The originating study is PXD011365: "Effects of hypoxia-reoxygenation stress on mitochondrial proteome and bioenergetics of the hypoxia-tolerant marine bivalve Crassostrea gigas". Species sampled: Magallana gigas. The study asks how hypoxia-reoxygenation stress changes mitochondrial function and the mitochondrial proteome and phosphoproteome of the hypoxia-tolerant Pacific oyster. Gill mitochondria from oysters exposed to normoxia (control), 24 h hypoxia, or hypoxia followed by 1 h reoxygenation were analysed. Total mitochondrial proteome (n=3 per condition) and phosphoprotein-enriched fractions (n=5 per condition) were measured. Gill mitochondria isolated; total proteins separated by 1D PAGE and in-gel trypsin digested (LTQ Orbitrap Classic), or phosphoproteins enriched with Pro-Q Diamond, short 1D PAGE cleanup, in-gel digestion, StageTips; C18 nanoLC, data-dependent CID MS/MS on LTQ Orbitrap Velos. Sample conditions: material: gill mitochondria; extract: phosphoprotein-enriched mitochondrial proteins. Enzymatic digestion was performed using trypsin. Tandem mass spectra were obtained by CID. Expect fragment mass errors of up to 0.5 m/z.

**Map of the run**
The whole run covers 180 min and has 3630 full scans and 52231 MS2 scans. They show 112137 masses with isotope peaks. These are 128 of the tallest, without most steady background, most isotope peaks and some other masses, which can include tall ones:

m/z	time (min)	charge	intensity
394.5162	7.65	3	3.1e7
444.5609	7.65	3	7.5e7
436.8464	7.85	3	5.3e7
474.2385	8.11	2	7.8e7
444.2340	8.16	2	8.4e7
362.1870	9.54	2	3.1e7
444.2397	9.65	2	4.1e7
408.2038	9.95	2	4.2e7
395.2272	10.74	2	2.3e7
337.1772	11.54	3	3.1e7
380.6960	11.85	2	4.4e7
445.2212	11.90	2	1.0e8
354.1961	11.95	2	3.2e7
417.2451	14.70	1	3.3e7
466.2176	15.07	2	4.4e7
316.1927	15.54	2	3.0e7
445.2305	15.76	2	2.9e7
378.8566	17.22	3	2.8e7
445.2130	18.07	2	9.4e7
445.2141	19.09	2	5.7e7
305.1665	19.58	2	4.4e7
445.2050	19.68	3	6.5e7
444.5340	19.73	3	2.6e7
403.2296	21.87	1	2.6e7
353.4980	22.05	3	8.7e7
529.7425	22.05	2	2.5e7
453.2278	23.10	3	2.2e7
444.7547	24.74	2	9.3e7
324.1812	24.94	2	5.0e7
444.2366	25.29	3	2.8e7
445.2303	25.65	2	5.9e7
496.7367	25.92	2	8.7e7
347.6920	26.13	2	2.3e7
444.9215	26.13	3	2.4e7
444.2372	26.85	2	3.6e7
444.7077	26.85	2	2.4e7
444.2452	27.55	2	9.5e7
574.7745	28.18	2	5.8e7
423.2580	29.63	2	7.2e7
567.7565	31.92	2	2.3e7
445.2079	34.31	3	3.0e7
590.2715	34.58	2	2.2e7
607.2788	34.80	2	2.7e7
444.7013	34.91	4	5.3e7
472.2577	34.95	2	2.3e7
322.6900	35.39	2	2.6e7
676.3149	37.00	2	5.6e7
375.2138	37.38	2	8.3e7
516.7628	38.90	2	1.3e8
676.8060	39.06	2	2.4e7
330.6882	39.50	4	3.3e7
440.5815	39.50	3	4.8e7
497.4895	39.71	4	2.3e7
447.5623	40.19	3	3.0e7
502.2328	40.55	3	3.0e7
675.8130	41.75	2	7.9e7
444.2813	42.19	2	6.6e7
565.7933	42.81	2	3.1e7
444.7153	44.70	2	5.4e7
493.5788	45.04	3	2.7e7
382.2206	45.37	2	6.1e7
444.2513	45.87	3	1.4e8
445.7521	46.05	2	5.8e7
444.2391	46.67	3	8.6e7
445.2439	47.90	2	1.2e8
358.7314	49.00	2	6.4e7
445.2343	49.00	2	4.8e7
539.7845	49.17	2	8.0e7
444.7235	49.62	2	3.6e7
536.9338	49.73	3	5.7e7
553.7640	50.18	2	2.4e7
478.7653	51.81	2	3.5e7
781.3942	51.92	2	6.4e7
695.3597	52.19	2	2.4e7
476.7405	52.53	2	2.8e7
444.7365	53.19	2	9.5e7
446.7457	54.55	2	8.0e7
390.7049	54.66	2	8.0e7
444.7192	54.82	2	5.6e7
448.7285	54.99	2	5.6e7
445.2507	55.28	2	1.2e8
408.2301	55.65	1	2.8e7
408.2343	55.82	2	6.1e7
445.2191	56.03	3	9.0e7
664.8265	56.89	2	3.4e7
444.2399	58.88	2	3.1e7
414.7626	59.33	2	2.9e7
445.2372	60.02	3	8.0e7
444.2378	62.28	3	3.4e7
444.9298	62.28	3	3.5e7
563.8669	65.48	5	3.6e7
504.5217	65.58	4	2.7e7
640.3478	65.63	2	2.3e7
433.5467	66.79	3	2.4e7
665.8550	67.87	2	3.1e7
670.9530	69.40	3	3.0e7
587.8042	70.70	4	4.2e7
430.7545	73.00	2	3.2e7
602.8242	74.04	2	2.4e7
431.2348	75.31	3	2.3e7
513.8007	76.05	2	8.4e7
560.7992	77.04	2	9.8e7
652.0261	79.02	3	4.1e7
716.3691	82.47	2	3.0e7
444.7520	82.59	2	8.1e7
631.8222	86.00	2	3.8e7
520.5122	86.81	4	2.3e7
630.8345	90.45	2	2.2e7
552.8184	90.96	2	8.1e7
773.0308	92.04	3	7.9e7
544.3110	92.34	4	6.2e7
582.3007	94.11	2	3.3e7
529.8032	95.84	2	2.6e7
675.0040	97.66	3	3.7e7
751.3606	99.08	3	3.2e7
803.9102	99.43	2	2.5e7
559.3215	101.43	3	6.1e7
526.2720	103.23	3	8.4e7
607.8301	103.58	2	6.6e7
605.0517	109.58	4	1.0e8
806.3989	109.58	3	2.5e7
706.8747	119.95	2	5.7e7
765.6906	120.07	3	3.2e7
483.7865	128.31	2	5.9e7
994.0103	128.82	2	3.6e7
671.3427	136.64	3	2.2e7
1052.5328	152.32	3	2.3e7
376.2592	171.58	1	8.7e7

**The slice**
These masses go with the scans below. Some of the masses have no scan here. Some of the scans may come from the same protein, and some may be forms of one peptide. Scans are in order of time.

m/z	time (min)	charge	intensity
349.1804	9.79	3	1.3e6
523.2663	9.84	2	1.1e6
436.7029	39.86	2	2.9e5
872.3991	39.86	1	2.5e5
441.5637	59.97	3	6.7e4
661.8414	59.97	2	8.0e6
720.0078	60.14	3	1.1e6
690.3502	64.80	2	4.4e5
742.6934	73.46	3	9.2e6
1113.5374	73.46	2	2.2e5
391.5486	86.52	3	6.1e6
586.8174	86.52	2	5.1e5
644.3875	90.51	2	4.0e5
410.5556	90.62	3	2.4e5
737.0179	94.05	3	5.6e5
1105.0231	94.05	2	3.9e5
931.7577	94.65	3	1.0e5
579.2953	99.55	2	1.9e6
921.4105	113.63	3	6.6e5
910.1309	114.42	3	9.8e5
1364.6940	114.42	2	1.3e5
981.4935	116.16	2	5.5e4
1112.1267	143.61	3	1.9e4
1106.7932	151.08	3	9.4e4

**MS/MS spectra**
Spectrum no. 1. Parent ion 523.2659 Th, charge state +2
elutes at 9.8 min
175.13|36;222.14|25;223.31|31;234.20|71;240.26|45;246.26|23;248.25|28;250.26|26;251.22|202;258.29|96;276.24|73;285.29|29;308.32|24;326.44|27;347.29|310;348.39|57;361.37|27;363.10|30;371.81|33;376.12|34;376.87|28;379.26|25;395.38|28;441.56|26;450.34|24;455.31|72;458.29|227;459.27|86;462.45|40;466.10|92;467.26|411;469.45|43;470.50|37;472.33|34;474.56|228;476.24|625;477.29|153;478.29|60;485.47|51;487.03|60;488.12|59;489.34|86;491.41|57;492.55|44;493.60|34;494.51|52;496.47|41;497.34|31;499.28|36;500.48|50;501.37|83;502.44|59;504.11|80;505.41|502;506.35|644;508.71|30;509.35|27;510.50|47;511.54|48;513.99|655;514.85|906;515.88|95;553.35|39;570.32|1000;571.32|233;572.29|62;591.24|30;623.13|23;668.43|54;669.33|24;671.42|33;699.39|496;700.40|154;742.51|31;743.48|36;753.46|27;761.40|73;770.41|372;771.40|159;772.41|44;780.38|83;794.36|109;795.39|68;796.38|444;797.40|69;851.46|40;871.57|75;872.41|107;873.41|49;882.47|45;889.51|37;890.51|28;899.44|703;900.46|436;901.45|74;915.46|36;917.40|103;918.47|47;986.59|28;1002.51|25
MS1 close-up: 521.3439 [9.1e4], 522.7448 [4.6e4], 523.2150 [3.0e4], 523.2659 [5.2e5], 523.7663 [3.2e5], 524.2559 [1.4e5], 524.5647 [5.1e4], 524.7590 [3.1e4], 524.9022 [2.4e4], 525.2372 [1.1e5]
Peaks accounted for: {"276.24": "y2 +EK", "347.29": "y3 +A", "476.24": "y4 +E", "591.24": "y5 +D", "761.40": "y7 +GL", "889.51": "y8 +Q", "455.31": "b4", "570.32": "b5 +D", "699.39": "b6 +E", "770.41": "b7 +A", "899.44": "b8 +E", "458.29": "y4-H2O", "872.41": "y8-NH3", "553.35": "b5-NH3", "753.46": "b7-NH3", "882.47": "b8-NH3", "513.99": "prec-H2O++", "477.29": "y4 iso1", "571.32": "b5 iso1", "700.40": "b6 iso1", "771.40": "b7 iso1", "873.41": "y8-NH3 iso1", "900.46": "b8 iso1"}
Suggested sequence: RQGLDEAEK
Match confidence: 0.99

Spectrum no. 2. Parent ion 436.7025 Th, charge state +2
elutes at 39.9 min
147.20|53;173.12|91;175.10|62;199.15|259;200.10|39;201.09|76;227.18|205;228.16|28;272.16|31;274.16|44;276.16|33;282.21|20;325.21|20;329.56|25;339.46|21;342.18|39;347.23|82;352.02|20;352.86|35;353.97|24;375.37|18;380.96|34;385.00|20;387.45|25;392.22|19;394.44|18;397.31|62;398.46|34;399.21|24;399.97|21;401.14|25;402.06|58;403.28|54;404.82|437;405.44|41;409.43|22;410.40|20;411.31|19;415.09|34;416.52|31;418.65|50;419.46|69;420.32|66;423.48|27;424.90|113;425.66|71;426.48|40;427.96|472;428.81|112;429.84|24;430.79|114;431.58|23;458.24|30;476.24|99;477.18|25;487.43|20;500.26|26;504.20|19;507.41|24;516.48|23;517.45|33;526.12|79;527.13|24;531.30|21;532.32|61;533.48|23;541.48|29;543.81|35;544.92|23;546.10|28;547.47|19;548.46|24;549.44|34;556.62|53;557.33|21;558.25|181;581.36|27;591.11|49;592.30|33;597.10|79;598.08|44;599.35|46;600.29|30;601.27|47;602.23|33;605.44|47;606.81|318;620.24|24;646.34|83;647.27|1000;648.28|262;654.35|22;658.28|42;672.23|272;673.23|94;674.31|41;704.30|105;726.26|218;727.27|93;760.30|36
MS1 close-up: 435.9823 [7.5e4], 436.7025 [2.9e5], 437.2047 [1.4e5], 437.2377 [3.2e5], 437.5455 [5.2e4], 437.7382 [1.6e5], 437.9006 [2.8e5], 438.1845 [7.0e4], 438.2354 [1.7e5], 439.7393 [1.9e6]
Relative to scan 1, the neutral mass is about 173.13 Da lighter. Recurring here: that scan's y2, y3 and y4. Moved by the same mass: that scan's b6 to 526.12 (b5 here), b8 to 726.26 (b7 here).
Peaks accounted for: {"276.16": "y2 +EK", "347.23": "y3 +A", "476.24": "y4 +E", "704.30": "y6 +LD", "526.12": "b5", "726.26": "b7 +AE", "427.96": "prec-H2O++", "477.18": "y4 iso1", "527.13": "b5 iso1", "727.27": "b7 iso1"}
Suggested sequence: [-17.0265]-QGLDEAEK
Match confidence: 0.90

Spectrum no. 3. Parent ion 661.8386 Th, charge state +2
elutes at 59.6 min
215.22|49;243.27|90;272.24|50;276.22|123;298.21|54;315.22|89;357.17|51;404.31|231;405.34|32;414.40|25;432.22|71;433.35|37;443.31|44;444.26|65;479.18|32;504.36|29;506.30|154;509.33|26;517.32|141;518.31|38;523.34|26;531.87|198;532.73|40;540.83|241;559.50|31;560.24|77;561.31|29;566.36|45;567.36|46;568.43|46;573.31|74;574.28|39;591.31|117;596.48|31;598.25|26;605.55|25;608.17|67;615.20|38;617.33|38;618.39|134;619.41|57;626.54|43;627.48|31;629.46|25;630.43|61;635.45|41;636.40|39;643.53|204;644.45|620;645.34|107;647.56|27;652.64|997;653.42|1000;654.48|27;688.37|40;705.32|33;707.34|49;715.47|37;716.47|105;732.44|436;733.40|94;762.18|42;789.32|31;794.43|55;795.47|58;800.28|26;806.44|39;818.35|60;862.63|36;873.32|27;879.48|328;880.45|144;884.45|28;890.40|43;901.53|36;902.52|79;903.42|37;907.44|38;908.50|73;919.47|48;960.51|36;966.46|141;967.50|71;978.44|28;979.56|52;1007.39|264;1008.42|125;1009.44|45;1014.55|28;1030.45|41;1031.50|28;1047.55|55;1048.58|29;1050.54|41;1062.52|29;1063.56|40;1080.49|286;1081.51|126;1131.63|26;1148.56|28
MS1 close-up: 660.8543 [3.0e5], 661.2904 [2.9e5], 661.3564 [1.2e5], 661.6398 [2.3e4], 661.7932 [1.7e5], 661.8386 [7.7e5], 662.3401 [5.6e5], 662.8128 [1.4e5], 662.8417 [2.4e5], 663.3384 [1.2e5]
Peaks accounted for: {"276.22": "y2 +TR", "404.31": "y3 +Q", "517.32": "y4 +L", "618.39": "y5 +T", "732.44": "y6 +N", "879.48": "y7 +F", "966.46": "y8 +S", "1080.49": "y9 +N", "540.83": "y9++", "243.27": "b2 +LE", "357.17": "b3 +N", "444.26": "b4 +S", "591.31": "b5 +F", "705.32": "b6 +N", "806.44": "b7 +T", "919.47": "b8 +L", "1047.55": "b9 +Q", "1148.56": "b10 +T", "1062.52": "y9-H2O", "1063.56": "y9-NH3", "531.87": "y9-H2O++", "573.31": "b5-H2O", "688.37": "b6-NH3", "901.53": "b8-H2O", "902.52": "b8-NH3", "1131.63": "b10-NH3", "215.22": "a2", "652.64": "prec-H2O++", "405.34": "y3 iso1", "518.31": "y4 iso1", "619.41": "y5 iso1", "733.40": "y6 iso1", "880.45": "y7 iso1", "903.42": "b8-NH3 iso1", "967.50": "y8 iso1", "1048.58": "b9 iso1", "1081.51": "y9 iso1"}
Suggested sequence: LENSFNTLQTR
Match confidence: 0.99

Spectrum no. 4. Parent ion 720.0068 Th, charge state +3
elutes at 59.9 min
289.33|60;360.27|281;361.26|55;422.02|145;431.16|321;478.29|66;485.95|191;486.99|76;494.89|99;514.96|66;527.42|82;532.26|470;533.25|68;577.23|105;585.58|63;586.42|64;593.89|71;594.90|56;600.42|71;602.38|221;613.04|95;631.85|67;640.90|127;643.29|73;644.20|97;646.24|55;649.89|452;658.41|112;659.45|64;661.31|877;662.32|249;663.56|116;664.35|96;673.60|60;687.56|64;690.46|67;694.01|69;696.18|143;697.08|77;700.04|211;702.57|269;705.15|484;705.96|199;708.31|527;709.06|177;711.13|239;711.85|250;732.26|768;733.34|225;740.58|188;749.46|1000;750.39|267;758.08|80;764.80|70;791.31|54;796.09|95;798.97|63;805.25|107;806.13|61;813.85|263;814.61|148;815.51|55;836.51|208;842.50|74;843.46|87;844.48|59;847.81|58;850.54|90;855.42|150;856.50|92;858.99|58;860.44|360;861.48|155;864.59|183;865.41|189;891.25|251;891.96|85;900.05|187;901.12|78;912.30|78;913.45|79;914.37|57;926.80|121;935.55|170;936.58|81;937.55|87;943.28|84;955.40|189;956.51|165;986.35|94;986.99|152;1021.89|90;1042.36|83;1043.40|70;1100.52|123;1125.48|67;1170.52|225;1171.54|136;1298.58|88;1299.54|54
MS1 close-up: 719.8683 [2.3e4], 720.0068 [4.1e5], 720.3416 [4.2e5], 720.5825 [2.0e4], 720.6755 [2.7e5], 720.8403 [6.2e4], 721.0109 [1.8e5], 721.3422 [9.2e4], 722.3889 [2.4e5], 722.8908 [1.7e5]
Peaks accounted for: {"360.27": "y3 +ANR", "431.16": "y4 +A", "532.26": "y5 +T", "661.31": "y6 +E", "732.26": "y7 +A", "860.44": "y8 +Q", "494.89": "y9++ +Q", "602.38": "y12++ +SGA", "986.35": "y18++", "955.40": "b8", "478.29": "b8++", "1042.36": "b9 +S", "1170.52": "b11 +GA", "1298.58": "b12 +Q", "649.89": "b12++", "749.46": "b14++ +QA", "813.85": "b15++ +E", "864.59": "b16++ +T", "900.05": "b17++ +A", "935.55": "b18++ +A", "643.29": "y6-H2O", "640.90": "b12-H2O++", "855.42": "b16-H2O++", "361.26": "y3 iso1", "533.25": "y5 iso1", "662.32": "y6 iso1", "733.34": "y7 iso1", "1043.40": "b9 iso1", "1171.54": "b11 iso1", "1299.54": "b12 iso1"}
Suggested sequence: VSSYYHAFSGAQQAETAANR
Match confidence: 0.90

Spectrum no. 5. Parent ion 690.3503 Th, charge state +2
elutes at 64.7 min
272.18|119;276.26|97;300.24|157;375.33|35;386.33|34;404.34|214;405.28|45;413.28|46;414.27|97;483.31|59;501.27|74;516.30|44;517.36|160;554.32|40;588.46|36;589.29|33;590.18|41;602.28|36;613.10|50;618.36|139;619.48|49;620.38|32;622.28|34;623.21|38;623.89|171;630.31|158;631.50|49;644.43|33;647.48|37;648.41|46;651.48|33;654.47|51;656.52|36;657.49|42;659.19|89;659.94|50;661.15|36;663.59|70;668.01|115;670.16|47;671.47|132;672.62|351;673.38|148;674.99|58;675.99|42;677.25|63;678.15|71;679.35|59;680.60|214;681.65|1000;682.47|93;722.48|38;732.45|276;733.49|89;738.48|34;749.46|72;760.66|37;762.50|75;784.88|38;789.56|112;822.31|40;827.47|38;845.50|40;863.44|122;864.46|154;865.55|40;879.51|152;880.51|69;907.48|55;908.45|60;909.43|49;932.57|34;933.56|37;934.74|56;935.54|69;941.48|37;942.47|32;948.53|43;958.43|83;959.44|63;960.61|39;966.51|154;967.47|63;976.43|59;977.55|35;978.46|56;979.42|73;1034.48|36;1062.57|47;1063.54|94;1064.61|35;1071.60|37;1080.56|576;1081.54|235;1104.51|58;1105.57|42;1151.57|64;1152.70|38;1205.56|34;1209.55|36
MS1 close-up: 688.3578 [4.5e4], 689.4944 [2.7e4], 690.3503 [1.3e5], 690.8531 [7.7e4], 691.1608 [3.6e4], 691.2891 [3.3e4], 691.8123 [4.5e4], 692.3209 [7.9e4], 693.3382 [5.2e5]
Against scan 3, the neutral mass is about 57.02 Da heavier. Shared peaks include scan 3's y2, y3, y4, y5, y6, y7, y8 and y9. Moved by the same mass: scan 3's b2 to 300.24, b3 to 414.27, b4 to 501.27, b5 to 648.41, b6 to 762.50.
Peaks accounted for: {"276.26": "y2 +TR", "404.34": "y3 +Q", "517.36": "y4 +L", "618.36": "y5 +T", "732.45": "y6 +N", "879.51": "y7 +F", "966.51": "y8 +S", "1080.56": "y9 +N", "1209.55": "y10 +E", "300.24": "b2 +[+57.0215]-LE", "414.27": "b3 +N", "501.27": "b4 +S", "648.41": "b5 +F", "762.50": "b6 +N", "863.44": "b7 +T", "976.43": "b8 +L", "1104.51": "b9 +Q", "1205.56": "b10 +T", "1062.57": "y9-H2O", "1063.54": "y9-NH3", "483.31": "b4-H2O", "630.31": "b5-H2O", "845.50": "b7-H2O", "958.43": "b8-H2O", "272.18": "a2", "681.65": "prec-H2O++", "405.28": "y3 iso1", "619.48": "y5 iso1", "631.50": "b5-H2O iso1", "733.49": "y6 iso1", "880.51": "y7 iso1", "967.47": "y8 iso1", "977.55": "b8 iso1", "1064.61": "y9-NH3 iso1", "1081.54": "y9 iso1", "1105.57": "b9 iso1"}
Suggested sequence: [+57.0215]-LENSFNTLQTR
Match confidence: 0.85
Other possibilities: other (prob. 0.15)

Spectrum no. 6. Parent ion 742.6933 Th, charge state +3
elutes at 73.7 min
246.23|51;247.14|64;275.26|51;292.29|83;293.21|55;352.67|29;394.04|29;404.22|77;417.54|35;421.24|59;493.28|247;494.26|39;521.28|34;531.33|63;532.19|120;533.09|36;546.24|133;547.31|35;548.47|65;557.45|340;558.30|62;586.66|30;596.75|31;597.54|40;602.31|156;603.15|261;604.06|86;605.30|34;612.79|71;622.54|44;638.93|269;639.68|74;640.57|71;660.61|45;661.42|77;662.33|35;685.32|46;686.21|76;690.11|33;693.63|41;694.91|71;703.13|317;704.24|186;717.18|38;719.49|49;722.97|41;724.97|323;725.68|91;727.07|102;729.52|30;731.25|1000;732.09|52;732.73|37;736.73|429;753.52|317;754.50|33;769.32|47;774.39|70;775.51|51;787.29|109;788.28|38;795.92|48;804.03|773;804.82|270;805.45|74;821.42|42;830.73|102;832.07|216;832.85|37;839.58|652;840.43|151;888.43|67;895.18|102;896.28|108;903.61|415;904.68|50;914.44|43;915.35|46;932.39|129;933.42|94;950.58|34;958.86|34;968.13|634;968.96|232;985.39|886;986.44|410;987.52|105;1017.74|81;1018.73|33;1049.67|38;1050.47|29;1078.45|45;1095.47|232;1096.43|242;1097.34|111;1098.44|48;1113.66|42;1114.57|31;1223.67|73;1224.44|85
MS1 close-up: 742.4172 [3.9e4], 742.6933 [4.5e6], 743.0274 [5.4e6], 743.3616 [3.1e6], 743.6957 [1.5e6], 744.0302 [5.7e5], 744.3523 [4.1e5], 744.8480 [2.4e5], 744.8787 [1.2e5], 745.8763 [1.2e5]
Peaks accounted for: {"546.24": "y4", "888.43": "y7 +NID", "985.39": "y8 +P", "493.28": "y8++", "638.93": "y10++ +YK", "703.13": "y11++ +Q", "753.52": "y12++ +T", "804.03": "y13++ +T", "839.58": "y14++ +A", "903.61": "y15++ +Q", "968.13": "y16++ +E", "1049.67": "y17++ +Y", "292.29": "b2 +QY", "421.24": "b3 +E", "727.07": "b12++", "532.19": "b4-NH3", "602.31": "b5-H2O", "932.39": "b8-H2O", "832.07": "b14-H2O++", "1017.74": "b17-H2O++", "557.45": "y9++ or b9++", "1095.47": "b9-H2O or y9-H2O", "736.73": "prec-H2O+++", "533.09": "b4-NH3 iso1", "547.31": "y4 iso1", "986.44": "y8 iso1"}
Suggested sequence: QYEQATTQYKPNIDELER
Match confidence: 0.99

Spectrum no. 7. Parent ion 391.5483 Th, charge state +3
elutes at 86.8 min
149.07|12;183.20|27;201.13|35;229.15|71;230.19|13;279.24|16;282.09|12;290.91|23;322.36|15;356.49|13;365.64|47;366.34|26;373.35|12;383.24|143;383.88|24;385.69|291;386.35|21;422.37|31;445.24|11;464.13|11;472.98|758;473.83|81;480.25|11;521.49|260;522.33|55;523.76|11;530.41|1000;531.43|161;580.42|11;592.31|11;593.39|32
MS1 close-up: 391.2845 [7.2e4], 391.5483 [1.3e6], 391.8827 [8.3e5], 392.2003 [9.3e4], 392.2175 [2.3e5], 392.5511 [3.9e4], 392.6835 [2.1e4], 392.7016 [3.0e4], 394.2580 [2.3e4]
Peaks accounted for: {"183.20": "y3++ +FAK", "593.39": "y5 +LD", "365.64": "y6++ +H", "422.37": "y7++ +L", "472.98": "y8++ +T", "530.41": "y9++ +D", "229.15": "b2 +ID", "290.91": "b5++ +TLH", "521.49": "y9-H2O++", "385.69": "prec-H2O+++"}
Suggested sequence: IDTLHLDFAK
Match confidence: 0.99

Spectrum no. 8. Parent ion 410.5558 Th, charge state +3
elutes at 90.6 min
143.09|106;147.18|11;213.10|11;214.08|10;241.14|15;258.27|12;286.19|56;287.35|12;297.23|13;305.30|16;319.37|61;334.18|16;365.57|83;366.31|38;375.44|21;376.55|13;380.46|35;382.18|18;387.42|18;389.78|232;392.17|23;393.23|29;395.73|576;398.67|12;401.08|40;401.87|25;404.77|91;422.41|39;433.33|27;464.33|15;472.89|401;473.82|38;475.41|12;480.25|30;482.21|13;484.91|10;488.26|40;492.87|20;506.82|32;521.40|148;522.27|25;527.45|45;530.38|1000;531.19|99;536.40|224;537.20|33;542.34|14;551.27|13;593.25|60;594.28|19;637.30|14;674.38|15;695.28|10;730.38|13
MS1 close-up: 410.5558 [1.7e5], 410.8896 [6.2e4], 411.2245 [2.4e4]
Against scan 7, this peptide measures about 57.02 Da heavier. Shared peaks include that scan's y5, y7++, y8++ and y9++. Shifted by that mass, divided by the ion's charge: scan 7's b2 to 286.19, b5++ to 319.37.
Peaks accounted for: {"480.25": "y4", "593.25": "y5 +L", "422.41": "y7++ +LH", "472.89": "y8++ +T", "530.38": "y9++ +D", "286.19": "b2 +[+57.0215]-ID", "319.37": "b5++ +TLH", "433.33": "b7++ +LD", "506.82": "b8++ +F", "521.40": "y9-H2O++", "143.09": "a1", "365.57": "y6++ or y3", "404.77": "prec-H2O+++", "594.28": "y5 iso1"}
Suggested sequence: [+57.0215]-IDTLHLDFAK
Match confidence: 0.85
Other possibilities: other (prob. 0.15)

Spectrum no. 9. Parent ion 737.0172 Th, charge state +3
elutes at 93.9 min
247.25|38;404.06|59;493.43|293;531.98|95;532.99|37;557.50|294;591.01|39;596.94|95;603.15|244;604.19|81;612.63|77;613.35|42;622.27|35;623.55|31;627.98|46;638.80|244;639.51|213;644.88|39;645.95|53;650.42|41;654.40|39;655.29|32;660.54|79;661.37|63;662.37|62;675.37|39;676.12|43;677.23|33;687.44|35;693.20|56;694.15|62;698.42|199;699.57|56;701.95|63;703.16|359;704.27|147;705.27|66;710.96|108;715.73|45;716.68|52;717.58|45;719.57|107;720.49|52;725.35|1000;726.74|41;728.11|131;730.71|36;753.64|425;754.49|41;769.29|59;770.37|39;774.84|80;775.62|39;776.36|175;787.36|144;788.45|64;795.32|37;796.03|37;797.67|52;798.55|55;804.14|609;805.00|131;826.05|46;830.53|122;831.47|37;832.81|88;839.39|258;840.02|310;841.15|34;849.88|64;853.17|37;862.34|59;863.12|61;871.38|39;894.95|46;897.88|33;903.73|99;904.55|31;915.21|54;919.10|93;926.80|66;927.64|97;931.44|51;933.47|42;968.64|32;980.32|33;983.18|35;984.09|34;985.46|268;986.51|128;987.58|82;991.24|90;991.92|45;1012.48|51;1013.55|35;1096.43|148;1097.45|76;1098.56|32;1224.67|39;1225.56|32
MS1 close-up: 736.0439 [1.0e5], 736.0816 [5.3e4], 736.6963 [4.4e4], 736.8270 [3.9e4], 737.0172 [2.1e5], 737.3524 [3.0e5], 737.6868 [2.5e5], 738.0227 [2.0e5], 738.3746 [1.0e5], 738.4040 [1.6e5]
Against scan 6, the neutral mass is about 17.03 Da lighter. Shared peaks include scan 6's y8, y8++, y10++, y11++, y12++, y13++, y14++ and y15++. Shifted by that mass: that scan's b3 to 404.06.
Peaks accounted for: {"985.46": "y8", "493.43": "y8++", "557.50": "y9++ +K", "638.80": "y10++ +Y", "703.16": "y11++ +Q", "753.64": "y12++ +T", "804.14": "y13++ +T", "839.39": "y14++ +A", "903.73": "y15++ +Q", "404.06": "b3 +[-17.0265]-QYE", "603.15": "b5 +QA", "933.47": "b8 +TTQ", "1096.43": "b9 +Y", "1224.67": "b10 +K", "774.84": "b13++ +PNI", "832.81": "b14++ +D", "871.38": "y7-NH3", "830.53": "y14-H2O++", "787.36": "b7-H2O", "604.19": "b5 iso1", "788.45": "b7-H2O iso1", "986.51": "y8 iso1", "1097.45": "b9 iso1", "1225.56": "b10 iso1"}
Suggested sequence: [-17.0265]-QYEQATTQYKPNIDELER
Match confidence: 0.99

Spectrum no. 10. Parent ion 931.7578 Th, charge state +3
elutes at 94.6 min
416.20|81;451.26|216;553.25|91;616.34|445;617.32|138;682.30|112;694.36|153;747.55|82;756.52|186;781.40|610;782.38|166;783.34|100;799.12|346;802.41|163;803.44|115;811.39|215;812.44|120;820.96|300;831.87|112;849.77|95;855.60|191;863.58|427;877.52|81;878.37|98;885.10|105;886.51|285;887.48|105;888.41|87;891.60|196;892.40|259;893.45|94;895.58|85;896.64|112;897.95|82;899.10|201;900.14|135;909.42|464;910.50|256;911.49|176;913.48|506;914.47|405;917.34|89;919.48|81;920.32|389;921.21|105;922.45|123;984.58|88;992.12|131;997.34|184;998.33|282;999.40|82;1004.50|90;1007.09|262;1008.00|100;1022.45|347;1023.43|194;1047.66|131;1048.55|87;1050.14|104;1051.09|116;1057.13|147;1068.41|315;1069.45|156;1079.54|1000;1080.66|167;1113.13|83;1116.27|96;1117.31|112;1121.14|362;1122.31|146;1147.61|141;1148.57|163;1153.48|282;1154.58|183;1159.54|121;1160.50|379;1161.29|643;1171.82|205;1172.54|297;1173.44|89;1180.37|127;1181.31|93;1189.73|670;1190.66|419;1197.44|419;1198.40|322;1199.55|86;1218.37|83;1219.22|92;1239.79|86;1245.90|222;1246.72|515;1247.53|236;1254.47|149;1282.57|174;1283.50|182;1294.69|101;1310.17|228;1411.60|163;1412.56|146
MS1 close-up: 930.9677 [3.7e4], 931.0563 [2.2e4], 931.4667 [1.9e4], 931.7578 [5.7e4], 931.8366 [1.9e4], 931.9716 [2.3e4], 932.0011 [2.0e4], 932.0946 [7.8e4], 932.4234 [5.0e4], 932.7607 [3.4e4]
Peaks accounted for: {"451.26": "y3 +YLR", "694.36": "y5 +QD", "781.40": "y6 +S", "909.42": "y7 +Q", "1022.45": "y8 +L", "1153.48": "y9 +M", "1282.57": "y10 +E", "1411.60": "y11 +E", "799.12": "y13++ +GK", "863.58": "y14++ +E", "899.10": "y15++ +A", "992.12": "y16++ +W", "1121.14": "y18++ +EE", "1189.73": "y19++ +H", "416.20": "b3 +C[+71.0371]QI", "553.25": "b4 +H", "682.30": "b5 +E", "811.39": "b6 +E", "997.34": "b7 +W", "1068.41": "b8 +A", "1197.44": "b9 +E", "1254.47": "b10 +G", "756.52": "b12++ +KE", "820.96": "b13++ +E", "886.51": "b14++ +M", "1007.09": "b16++ +LQ", "892.40": "y7-NH3", "1004.50": "y8-H2O", "1310.17": "y21++ or b21++", "782.38": "y6 iso1", "812.44": "b6 iso1", "893.45": "y7-NH3 iso1", "910.50": "y7 iso1", "1023.43": "y8 iso1", "1069.45": "b8 iso1", "1154.58": "y9 iso1", "1198.40": "b9 iso1", "1412.56": "y11 iso1"}
Suggested sequence: C[+71.0371]QIHEEWAEGKEEMLQSQDYLR
Match confidence: 0.70
Other possibilities: other (prob. 0.30)

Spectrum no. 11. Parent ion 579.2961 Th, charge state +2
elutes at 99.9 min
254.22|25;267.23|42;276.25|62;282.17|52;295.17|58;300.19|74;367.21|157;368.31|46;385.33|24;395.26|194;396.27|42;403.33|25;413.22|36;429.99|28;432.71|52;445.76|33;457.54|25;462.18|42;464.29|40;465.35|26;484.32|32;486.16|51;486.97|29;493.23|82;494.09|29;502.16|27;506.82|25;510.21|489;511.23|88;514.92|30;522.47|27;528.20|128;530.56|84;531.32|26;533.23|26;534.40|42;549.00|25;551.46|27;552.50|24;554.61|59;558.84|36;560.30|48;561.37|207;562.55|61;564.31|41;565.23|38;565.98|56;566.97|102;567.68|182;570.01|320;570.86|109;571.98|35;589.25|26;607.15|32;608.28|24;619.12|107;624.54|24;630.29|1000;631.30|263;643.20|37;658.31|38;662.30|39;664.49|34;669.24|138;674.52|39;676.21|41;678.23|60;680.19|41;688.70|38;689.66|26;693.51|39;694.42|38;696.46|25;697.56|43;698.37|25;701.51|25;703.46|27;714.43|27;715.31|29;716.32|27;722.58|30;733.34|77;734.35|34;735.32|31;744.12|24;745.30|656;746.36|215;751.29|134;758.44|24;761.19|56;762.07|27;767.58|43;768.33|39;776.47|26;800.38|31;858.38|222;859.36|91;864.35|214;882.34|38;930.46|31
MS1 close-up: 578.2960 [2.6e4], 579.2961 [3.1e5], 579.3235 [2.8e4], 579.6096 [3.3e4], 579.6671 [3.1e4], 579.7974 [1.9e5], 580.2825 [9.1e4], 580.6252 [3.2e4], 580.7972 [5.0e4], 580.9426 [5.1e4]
Peaks accounted for: {"462.18": "y3 +WEK", "533.23": "y4 +A", "630.29": "y5 +P", "745.30": "y6 +D", "858.38": "y7 +L", "300.19": "b3 +EGL", "413.22": "b4 +L", "528.20": "b5 +D", "882.34": "b8 +PAW", "282.17": "b3-H2O", "395.26": "b4-H2O", "510.21": "b5-H2O", "864.35": "b8-H2O", "570.01": "prec-H2O++", "396.27": "b4-H2O iso1", "511.23": "b5-H2O iso1", "631.30": "y5 iso1", "746.36": "y6 iso1", "859.36": "y7 iso1"}
Suggested sequence: EGLLDPAWEK
Match confidence: 0.99

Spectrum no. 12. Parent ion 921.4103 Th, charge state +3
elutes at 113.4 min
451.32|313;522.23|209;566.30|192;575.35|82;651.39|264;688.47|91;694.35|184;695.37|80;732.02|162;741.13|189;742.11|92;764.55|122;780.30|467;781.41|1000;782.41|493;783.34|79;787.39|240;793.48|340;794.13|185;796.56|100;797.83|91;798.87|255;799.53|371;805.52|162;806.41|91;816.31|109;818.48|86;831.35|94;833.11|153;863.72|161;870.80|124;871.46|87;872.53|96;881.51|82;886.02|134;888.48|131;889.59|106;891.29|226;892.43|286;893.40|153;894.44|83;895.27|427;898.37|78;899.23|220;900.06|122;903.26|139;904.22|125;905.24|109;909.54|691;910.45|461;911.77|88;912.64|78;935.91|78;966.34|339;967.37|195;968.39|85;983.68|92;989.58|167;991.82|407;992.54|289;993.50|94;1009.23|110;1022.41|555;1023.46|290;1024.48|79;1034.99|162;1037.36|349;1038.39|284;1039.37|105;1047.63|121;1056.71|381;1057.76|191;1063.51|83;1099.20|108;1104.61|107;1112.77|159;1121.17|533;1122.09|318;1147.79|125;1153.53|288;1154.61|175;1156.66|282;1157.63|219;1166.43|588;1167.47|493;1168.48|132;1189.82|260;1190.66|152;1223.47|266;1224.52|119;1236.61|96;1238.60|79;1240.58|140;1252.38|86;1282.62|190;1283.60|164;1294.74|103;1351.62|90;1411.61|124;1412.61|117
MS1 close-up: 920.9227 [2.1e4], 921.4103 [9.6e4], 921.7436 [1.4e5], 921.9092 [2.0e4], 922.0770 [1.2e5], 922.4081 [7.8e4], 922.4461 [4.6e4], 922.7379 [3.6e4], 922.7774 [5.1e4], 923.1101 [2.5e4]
Peaks accounted for: {"451.32": "y3 +YLR", "566.30": "y4 +D", "694.35": "y5 +Q", "781.41": "y6 +S", "909.54": "y7 +Q", "1022.41": "y8 +L", "1153.53": "y9 +M", "1282.62": "y10 +E", "1411.61": "y11 +E", "798.87": "y13++ +GK", "1056.71": "y17++", "1121.17": "y18++ +E", "1189.82": "y19++ +H", "793.48": "y19+++", "522.23": "b4", "780.30": "b6 +EE", "966.34": "b7 +W", "1037.36": "b8 +A", "1166.43": "b9 +E", "1223.47": "b10 +G", "1351.62": "b11 +K", "805.52": "b13++ +EE", "870.80": "b14++ +M", "1034.99": "b17++ +LQS", "1099.20": "b18++ +Q", "1156.66": "b19++ +D", "1294.74": "b21++ +YL", "892.43": "y7-NH3", "991.82": "y16++ or b16++", "695.37": "y5 iso1", "782.41": "y6 iso1", "893.40": "y7-NH3 iso1", "910.45": "y7 iso1", "967.37": "b7 iso1", "1023.46": "y8 iso1", "1038.39": "b8 iso1", "1154.61": "y9 iso1", "1167.47": "b9 iso1", "1224.52": "b10 iso1", "1283.60": "y10 iso1", "1412.61": "y11 iso1"}
Suggested sequence: C[+39.9949]QIHEEWAEGKEEMLQSQDYLR
Match confidence: 0.70
Other possibilities: other (prob. 0.30)

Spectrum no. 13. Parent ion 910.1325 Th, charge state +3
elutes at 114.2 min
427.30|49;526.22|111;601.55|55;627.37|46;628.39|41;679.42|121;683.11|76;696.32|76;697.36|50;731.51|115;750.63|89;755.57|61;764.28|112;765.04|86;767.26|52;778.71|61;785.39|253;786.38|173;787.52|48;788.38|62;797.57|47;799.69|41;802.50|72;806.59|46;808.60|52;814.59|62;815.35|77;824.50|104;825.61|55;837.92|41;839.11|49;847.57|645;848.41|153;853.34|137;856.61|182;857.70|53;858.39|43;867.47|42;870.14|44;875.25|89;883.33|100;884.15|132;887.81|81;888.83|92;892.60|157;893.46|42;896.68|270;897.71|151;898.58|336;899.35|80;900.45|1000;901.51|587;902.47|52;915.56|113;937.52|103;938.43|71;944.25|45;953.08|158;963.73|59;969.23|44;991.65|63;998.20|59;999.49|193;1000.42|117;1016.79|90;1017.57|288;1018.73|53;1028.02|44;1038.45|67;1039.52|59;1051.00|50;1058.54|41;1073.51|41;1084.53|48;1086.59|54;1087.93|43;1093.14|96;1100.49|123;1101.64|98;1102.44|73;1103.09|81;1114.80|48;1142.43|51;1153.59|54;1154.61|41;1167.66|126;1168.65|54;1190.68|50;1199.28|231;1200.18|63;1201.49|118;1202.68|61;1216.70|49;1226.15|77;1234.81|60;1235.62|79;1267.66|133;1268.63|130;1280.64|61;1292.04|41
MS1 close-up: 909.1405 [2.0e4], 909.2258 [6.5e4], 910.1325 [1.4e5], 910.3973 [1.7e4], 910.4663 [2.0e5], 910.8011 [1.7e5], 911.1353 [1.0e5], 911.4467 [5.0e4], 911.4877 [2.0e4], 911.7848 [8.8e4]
Peaks accounted for: {"785.39": "y7", "900.45": "y8 +D", "999.49": "y9 +V", "1100.49": "y10 +T", "1201.49": "y11 +T", "731.51": "y13++ +PY", "788.38": "y14++ +N", "896.68": "y16++ +TD", "953.08": "y17++ +L", "1073.51": "y19++ +LQ", "526.22": "b5", "696.32": "b7 +GL", "824.50": "b8 +Q", "937.52": "b9 +L", "1153.59": "b11 +TD", "1267.66": "b12 +N", "764.28": "b14++ +PY", "1199.28": "b22++", "1093.14": "y20-H2O++", "679.42": "b7-NH3", "856.61": "b16-H2O++", "825.61": "b8 iso1", "901.51": "y8 iso1", "938.43": "b9 iso1", "1000.42": "y9 iso1", "1101.64": "y10 iso1", "1154.61": "b11 iso1", "1202.68": "y11 iso1", "1268.63": "b12 iso1"}
Suggested sequence: LANQVGLQLTDNPYTTVDPQDIANK
Match confidence: 0.99

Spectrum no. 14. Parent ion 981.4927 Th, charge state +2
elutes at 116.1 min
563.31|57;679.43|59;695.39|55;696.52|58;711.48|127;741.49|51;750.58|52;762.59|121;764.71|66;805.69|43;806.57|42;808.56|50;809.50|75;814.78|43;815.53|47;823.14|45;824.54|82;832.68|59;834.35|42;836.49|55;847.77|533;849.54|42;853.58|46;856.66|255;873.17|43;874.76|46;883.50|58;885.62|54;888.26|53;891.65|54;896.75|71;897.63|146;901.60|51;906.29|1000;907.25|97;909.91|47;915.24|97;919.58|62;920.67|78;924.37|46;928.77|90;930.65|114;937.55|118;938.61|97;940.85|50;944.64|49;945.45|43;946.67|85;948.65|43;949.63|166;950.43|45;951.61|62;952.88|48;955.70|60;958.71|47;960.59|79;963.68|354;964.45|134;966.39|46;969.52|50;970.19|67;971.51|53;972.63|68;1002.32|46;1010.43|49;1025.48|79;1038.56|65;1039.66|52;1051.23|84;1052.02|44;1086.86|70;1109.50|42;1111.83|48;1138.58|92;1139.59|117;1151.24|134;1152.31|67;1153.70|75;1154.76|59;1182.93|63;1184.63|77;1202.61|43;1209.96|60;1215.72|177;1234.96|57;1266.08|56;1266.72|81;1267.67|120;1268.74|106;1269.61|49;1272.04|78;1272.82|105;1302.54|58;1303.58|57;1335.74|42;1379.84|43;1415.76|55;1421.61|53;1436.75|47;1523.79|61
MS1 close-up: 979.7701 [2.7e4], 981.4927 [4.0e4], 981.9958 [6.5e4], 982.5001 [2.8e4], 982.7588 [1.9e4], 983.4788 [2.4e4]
Relative to scan 13, this peptide measures about 766.40 Da lighter. The peaks in common include scan 13's b7, b8, b9, b11 and b12.
Peaks accounted for: {"695.39": "y6", "809.50": "y7 +N", "924.37": "y8 +D", "1025.48": "y9 +T", "1138.58": "y10 +L", "1266.72": "y11 +Q", "1379.84": "y12 +L", "1436.75": "y13 +G", "696.52": "b7", "824.54": "b8 +Q", "937.55": "b9 +L", "1038.56": "b10 +T", "1153.70": "b11 +D", "1267.67": "b12 +N", "906.29": "y8-H2O", "679.43": "b7-NH3", "919.58": "b9-H2O", "907.25": "y8-H2O iso1", "1039.66": "b10 iso1", "1154.76": "b11 iso1", "1268.74": "b12 iso1"}
Suggested sequence: LANQVGLQLTDNPYTTVD
Match confidence: 0.90

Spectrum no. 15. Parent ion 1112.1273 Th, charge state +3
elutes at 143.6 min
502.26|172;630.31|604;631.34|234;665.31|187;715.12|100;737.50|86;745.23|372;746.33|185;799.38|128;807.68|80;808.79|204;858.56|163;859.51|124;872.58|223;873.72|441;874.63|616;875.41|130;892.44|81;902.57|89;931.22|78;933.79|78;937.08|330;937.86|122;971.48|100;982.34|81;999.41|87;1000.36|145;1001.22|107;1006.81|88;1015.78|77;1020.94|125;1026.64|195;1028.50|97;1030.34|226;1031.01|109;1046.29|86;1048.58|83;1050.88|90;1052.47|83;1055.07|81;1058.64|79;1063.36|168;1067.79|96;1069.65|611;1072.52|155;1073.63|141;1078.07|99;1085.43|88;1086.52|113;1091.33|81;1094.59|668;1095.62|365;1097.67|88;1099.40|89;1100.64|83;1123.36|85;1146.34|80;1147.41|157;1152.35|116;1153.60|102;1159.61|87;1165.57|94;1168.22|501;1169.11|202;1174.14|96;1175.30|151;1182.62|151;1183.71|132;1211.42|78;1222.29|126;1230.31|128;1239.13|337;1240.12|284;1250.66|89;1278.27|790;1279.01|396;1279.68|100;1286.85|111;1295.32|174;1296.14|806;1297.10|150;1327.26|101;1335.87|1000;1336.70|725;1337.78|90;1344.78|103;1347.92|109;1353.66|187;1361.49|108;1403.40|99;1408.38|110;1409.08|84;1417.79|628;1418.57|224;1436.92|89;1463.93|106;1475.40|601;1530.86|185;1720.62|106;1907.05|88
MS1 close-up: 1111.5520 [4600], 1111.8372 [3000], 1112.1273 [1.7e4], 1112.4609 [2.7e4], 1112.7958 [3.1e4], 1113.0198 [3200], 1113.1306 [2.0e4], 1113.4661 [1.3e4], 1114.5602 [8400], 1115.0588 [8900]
Against scan 11, this peptide measures about 2176.78 Da heavier. The peaks in common include that scan's y5, y6 and y7.
Peaks accounted for: {"630.31": "y5", "745.23": "y6 +D", "858.56": "y7 +L", "971.48": "y8 +L", "1028.50": "y9 +G", "715.12": "y12++ +DRE", "807.68": "y13++ +W", "872.58": "y14++ +E", "937.08": "y15++ +E", "1030.34": "y17++ +GE", "1094.59": "y18++ +E", "1168.22": "y19++ +M[+15.9949]", "1278.27": "y21++ +GY", "1335.87": "y22++ +D", "502.26": "b4", "665.31": "b5 +Y", "1000.36": "b8 +DGY", "1147.41": "b9 +M[+15.9949]", "1720.62": "b14", "1182.62": "b19++", "1239.13": "b20++ +L", "982.34": "b8-H2O", "631.34": "y5 iso1", "746.33": "y6 iso1", "1001.22": "b8 iso1"}
Suggested sequence: [+42.0106]-SEQDYDGYM[+15.9949]EGEEEWDREGLLDPAWEK
Match confidence: 0.99

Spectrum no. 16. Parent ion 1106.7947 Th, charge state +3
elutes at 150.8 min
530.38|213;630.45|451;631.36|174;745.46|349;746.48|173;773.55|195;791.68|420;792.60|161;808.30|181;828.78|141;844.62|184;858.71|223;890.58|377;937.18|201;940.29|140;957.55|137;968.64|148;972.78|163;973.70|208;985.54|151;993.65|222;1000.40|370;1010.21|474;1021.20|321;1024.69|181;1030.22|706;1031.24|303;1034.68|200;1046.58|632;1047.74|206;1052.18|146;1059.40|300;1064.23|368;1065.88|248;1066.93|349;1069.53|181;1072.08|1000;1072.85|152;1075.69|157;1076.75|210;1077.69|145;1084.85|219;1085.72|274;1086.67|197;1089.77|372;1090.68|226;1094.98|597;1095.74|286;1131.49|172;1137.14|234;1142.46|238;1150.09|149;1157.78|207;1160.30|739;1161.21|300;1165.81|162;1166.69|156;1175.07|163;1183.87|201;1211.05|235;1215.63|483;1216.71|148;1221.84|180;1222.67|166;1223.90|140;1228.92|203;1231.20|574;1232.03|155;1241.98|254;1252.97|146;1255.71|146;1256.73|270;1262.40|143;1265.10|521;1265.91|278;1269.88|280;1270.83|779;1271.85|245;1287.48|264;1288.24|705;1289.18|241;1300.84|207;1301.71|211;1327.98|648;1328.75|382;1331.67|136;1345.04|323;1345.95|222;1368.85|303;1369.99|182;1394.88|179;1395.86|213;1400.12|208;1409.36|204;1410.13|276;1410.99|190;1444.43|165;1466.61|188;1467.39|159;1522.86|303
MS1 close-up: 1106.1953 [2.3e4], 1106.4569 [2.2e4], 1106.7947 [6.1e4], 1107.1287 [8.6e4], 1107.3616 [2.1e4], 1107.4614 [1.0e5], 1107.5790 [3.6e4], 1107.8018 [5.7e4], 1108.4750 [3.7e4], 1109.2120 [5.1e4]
Relative to scan 15, this peptide measures about 16.00 Da lighter. The peaks in common include scan 15's b8, y5, y6, y7, y17++ and y18++. Moved by the same mass, divided by the ion's charge: that scan's b9 to 1131.49, b20++ to 1231.20, y19++ to 1160.30, y22++ to 1327.98.
Peaks accounted for: {"630.45": "y5", "745.46": "y6 +D", "858.71": "y7 +L", "1157.78": "y10 +EGL", "808.30": "y13++ +WDR", "1030.22": "y17++", "1094.98": "y18++ +E", "1160.30": "y19++ +M", "1327.98": "y22++ +DGY", "1409.36": "y23++ +Y", "1466.61": "y24++ +D", "1064.23": "y26+++ +EQ", "1000.40": "b8", "1131.49": "b9 +M", "1231.20": "b20++", "1345.04": "b22++ +LD", "937.18": "y15++ or b15-H2O++", "1021.20": "y25+++ or y17-H2O++", "631.36": "y5 iso1", "746.48": "y6 iso1"}
Suggested sequence: [+42.0106]-SEQDYDGYMEGEEEWDREGLLDPAWEK
Match confidence: 0.99

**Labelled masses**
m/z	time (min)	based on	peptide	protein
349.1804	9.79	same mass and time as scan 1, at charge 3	RQGLDEAEK	Alpha-actinin, sarcomeric (K1RH58)
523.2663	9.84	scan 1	RQGLDEAEK	Alpha-actinin, sarcomeric (K1RH58)
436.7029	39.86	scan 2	[-17.0265]-QGLDEAEK	Alpha-actinin, sarcomeric (K1RH58)
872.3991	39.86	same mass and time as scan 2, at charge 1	[-17.0265]-QGLDEAEK	Alpha-actinin, sarcomeric (K1RH58)
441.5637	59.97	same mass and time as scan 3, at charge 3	LENSFNTLQTR	Alpha-actinin, sarcomeric (K1RH58)
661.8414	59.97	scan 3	LENSFNTLQTR	Alpha-actinin, sarcomeric (K1RH58)
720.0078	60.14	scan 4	VSSYYHAFSGAQQAETAANR	Alpha-actinin, sarcomeric (K1RH58)
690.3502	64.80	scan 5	[+57.0215]-LENSFNTLQTR	Alpha-actinin, sarcomeric (K1RH58)
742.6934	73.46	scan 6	QYEQATTQYKPNIDELER	Alpha-actinin, sarcomeric (K1RH58)
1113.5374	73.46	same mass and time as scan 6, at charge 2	QYEQATTQYKPNIDELER	Alpha-actinin, sarcomeric (K1RH58)
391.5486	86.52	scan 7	IDTLHLDFAK	Alpha-actinin, sarcomeric (K1RH58)
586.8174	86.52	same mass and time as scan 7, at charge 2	IDTLHLDFAK	Alpha-actinin, sarcomeric (K1RH58)
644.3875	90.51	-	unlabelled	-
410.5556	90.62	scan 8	[+57.0215]-IDTLHLDFAK	Alpha-actinin, sarcomeric (K1RH58)
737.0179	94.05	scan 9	[-17.0265]-QYEQATTQYKPNIDELER	Alpha-actinin, sarcomeric (K1RH58)
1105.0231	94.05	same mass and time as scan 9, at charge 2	[-17.0265]-QYEQATTQYKPNIDELER	Alpha-actinin, sarcomeric (K1RH58)
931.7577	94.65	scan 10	C[+71.0371]QIHEEWAEGKEEMLQSQDYLR (uncertain)	Alpha-actinin, sarcomeric (K1RH58), if the peptide is right
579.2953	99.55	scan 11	EGLLDPAWEK	Alpha-actinin, sarcomeric (K1RH58)
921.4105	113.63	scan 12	C[+39.9949]QIHEEWAEGKEEMLQSQDYLR (uncertain)	Alpha-actinin, sarcomeric (K1RH58), if the peptide is right
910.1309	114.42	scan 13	LANQVGLQLTDNPYTTVDPQDIANK	Alpha-actinin, sarcomeric (K1RH58)
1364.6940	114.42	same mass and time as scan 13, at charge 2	LANQVGLQLTDNPYTTVDPQDIANK	Alpha-actinin, sarcomeric (K1RH58)
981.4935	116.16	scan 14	LANQVGLQLTDNPYTTVD	Alpha-actinin, sarcomeric (K1RH58)
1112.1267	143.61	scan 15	[+42.0106]-SEQDYDGYM[+15.9949]EGEEEWDREGLLDPAWEK	Alpha-actinin, sarcomeric (K1RH58)
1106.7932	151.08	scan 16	[+42.0106]-SEQDYDGYMEGEEEWDREGLLDPAWEK	Alpha-actinin, sarcomeric (K1RH58)

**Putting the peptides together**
- Scans 1, 2, 3, 4, 5, 6, 7, 8, 9, 11, 13, 14, 15 and 16: 10 peptides of Alpha-actinin, sarcomeric (CGI_10003110, K1RH58, Magallana gigas). These scans cover residues 2-28, 231-250, 323-333, 483-491, 496-505, 567-591 and 661-678 of its 880 residues. Scans 10 and 12 may belong here too.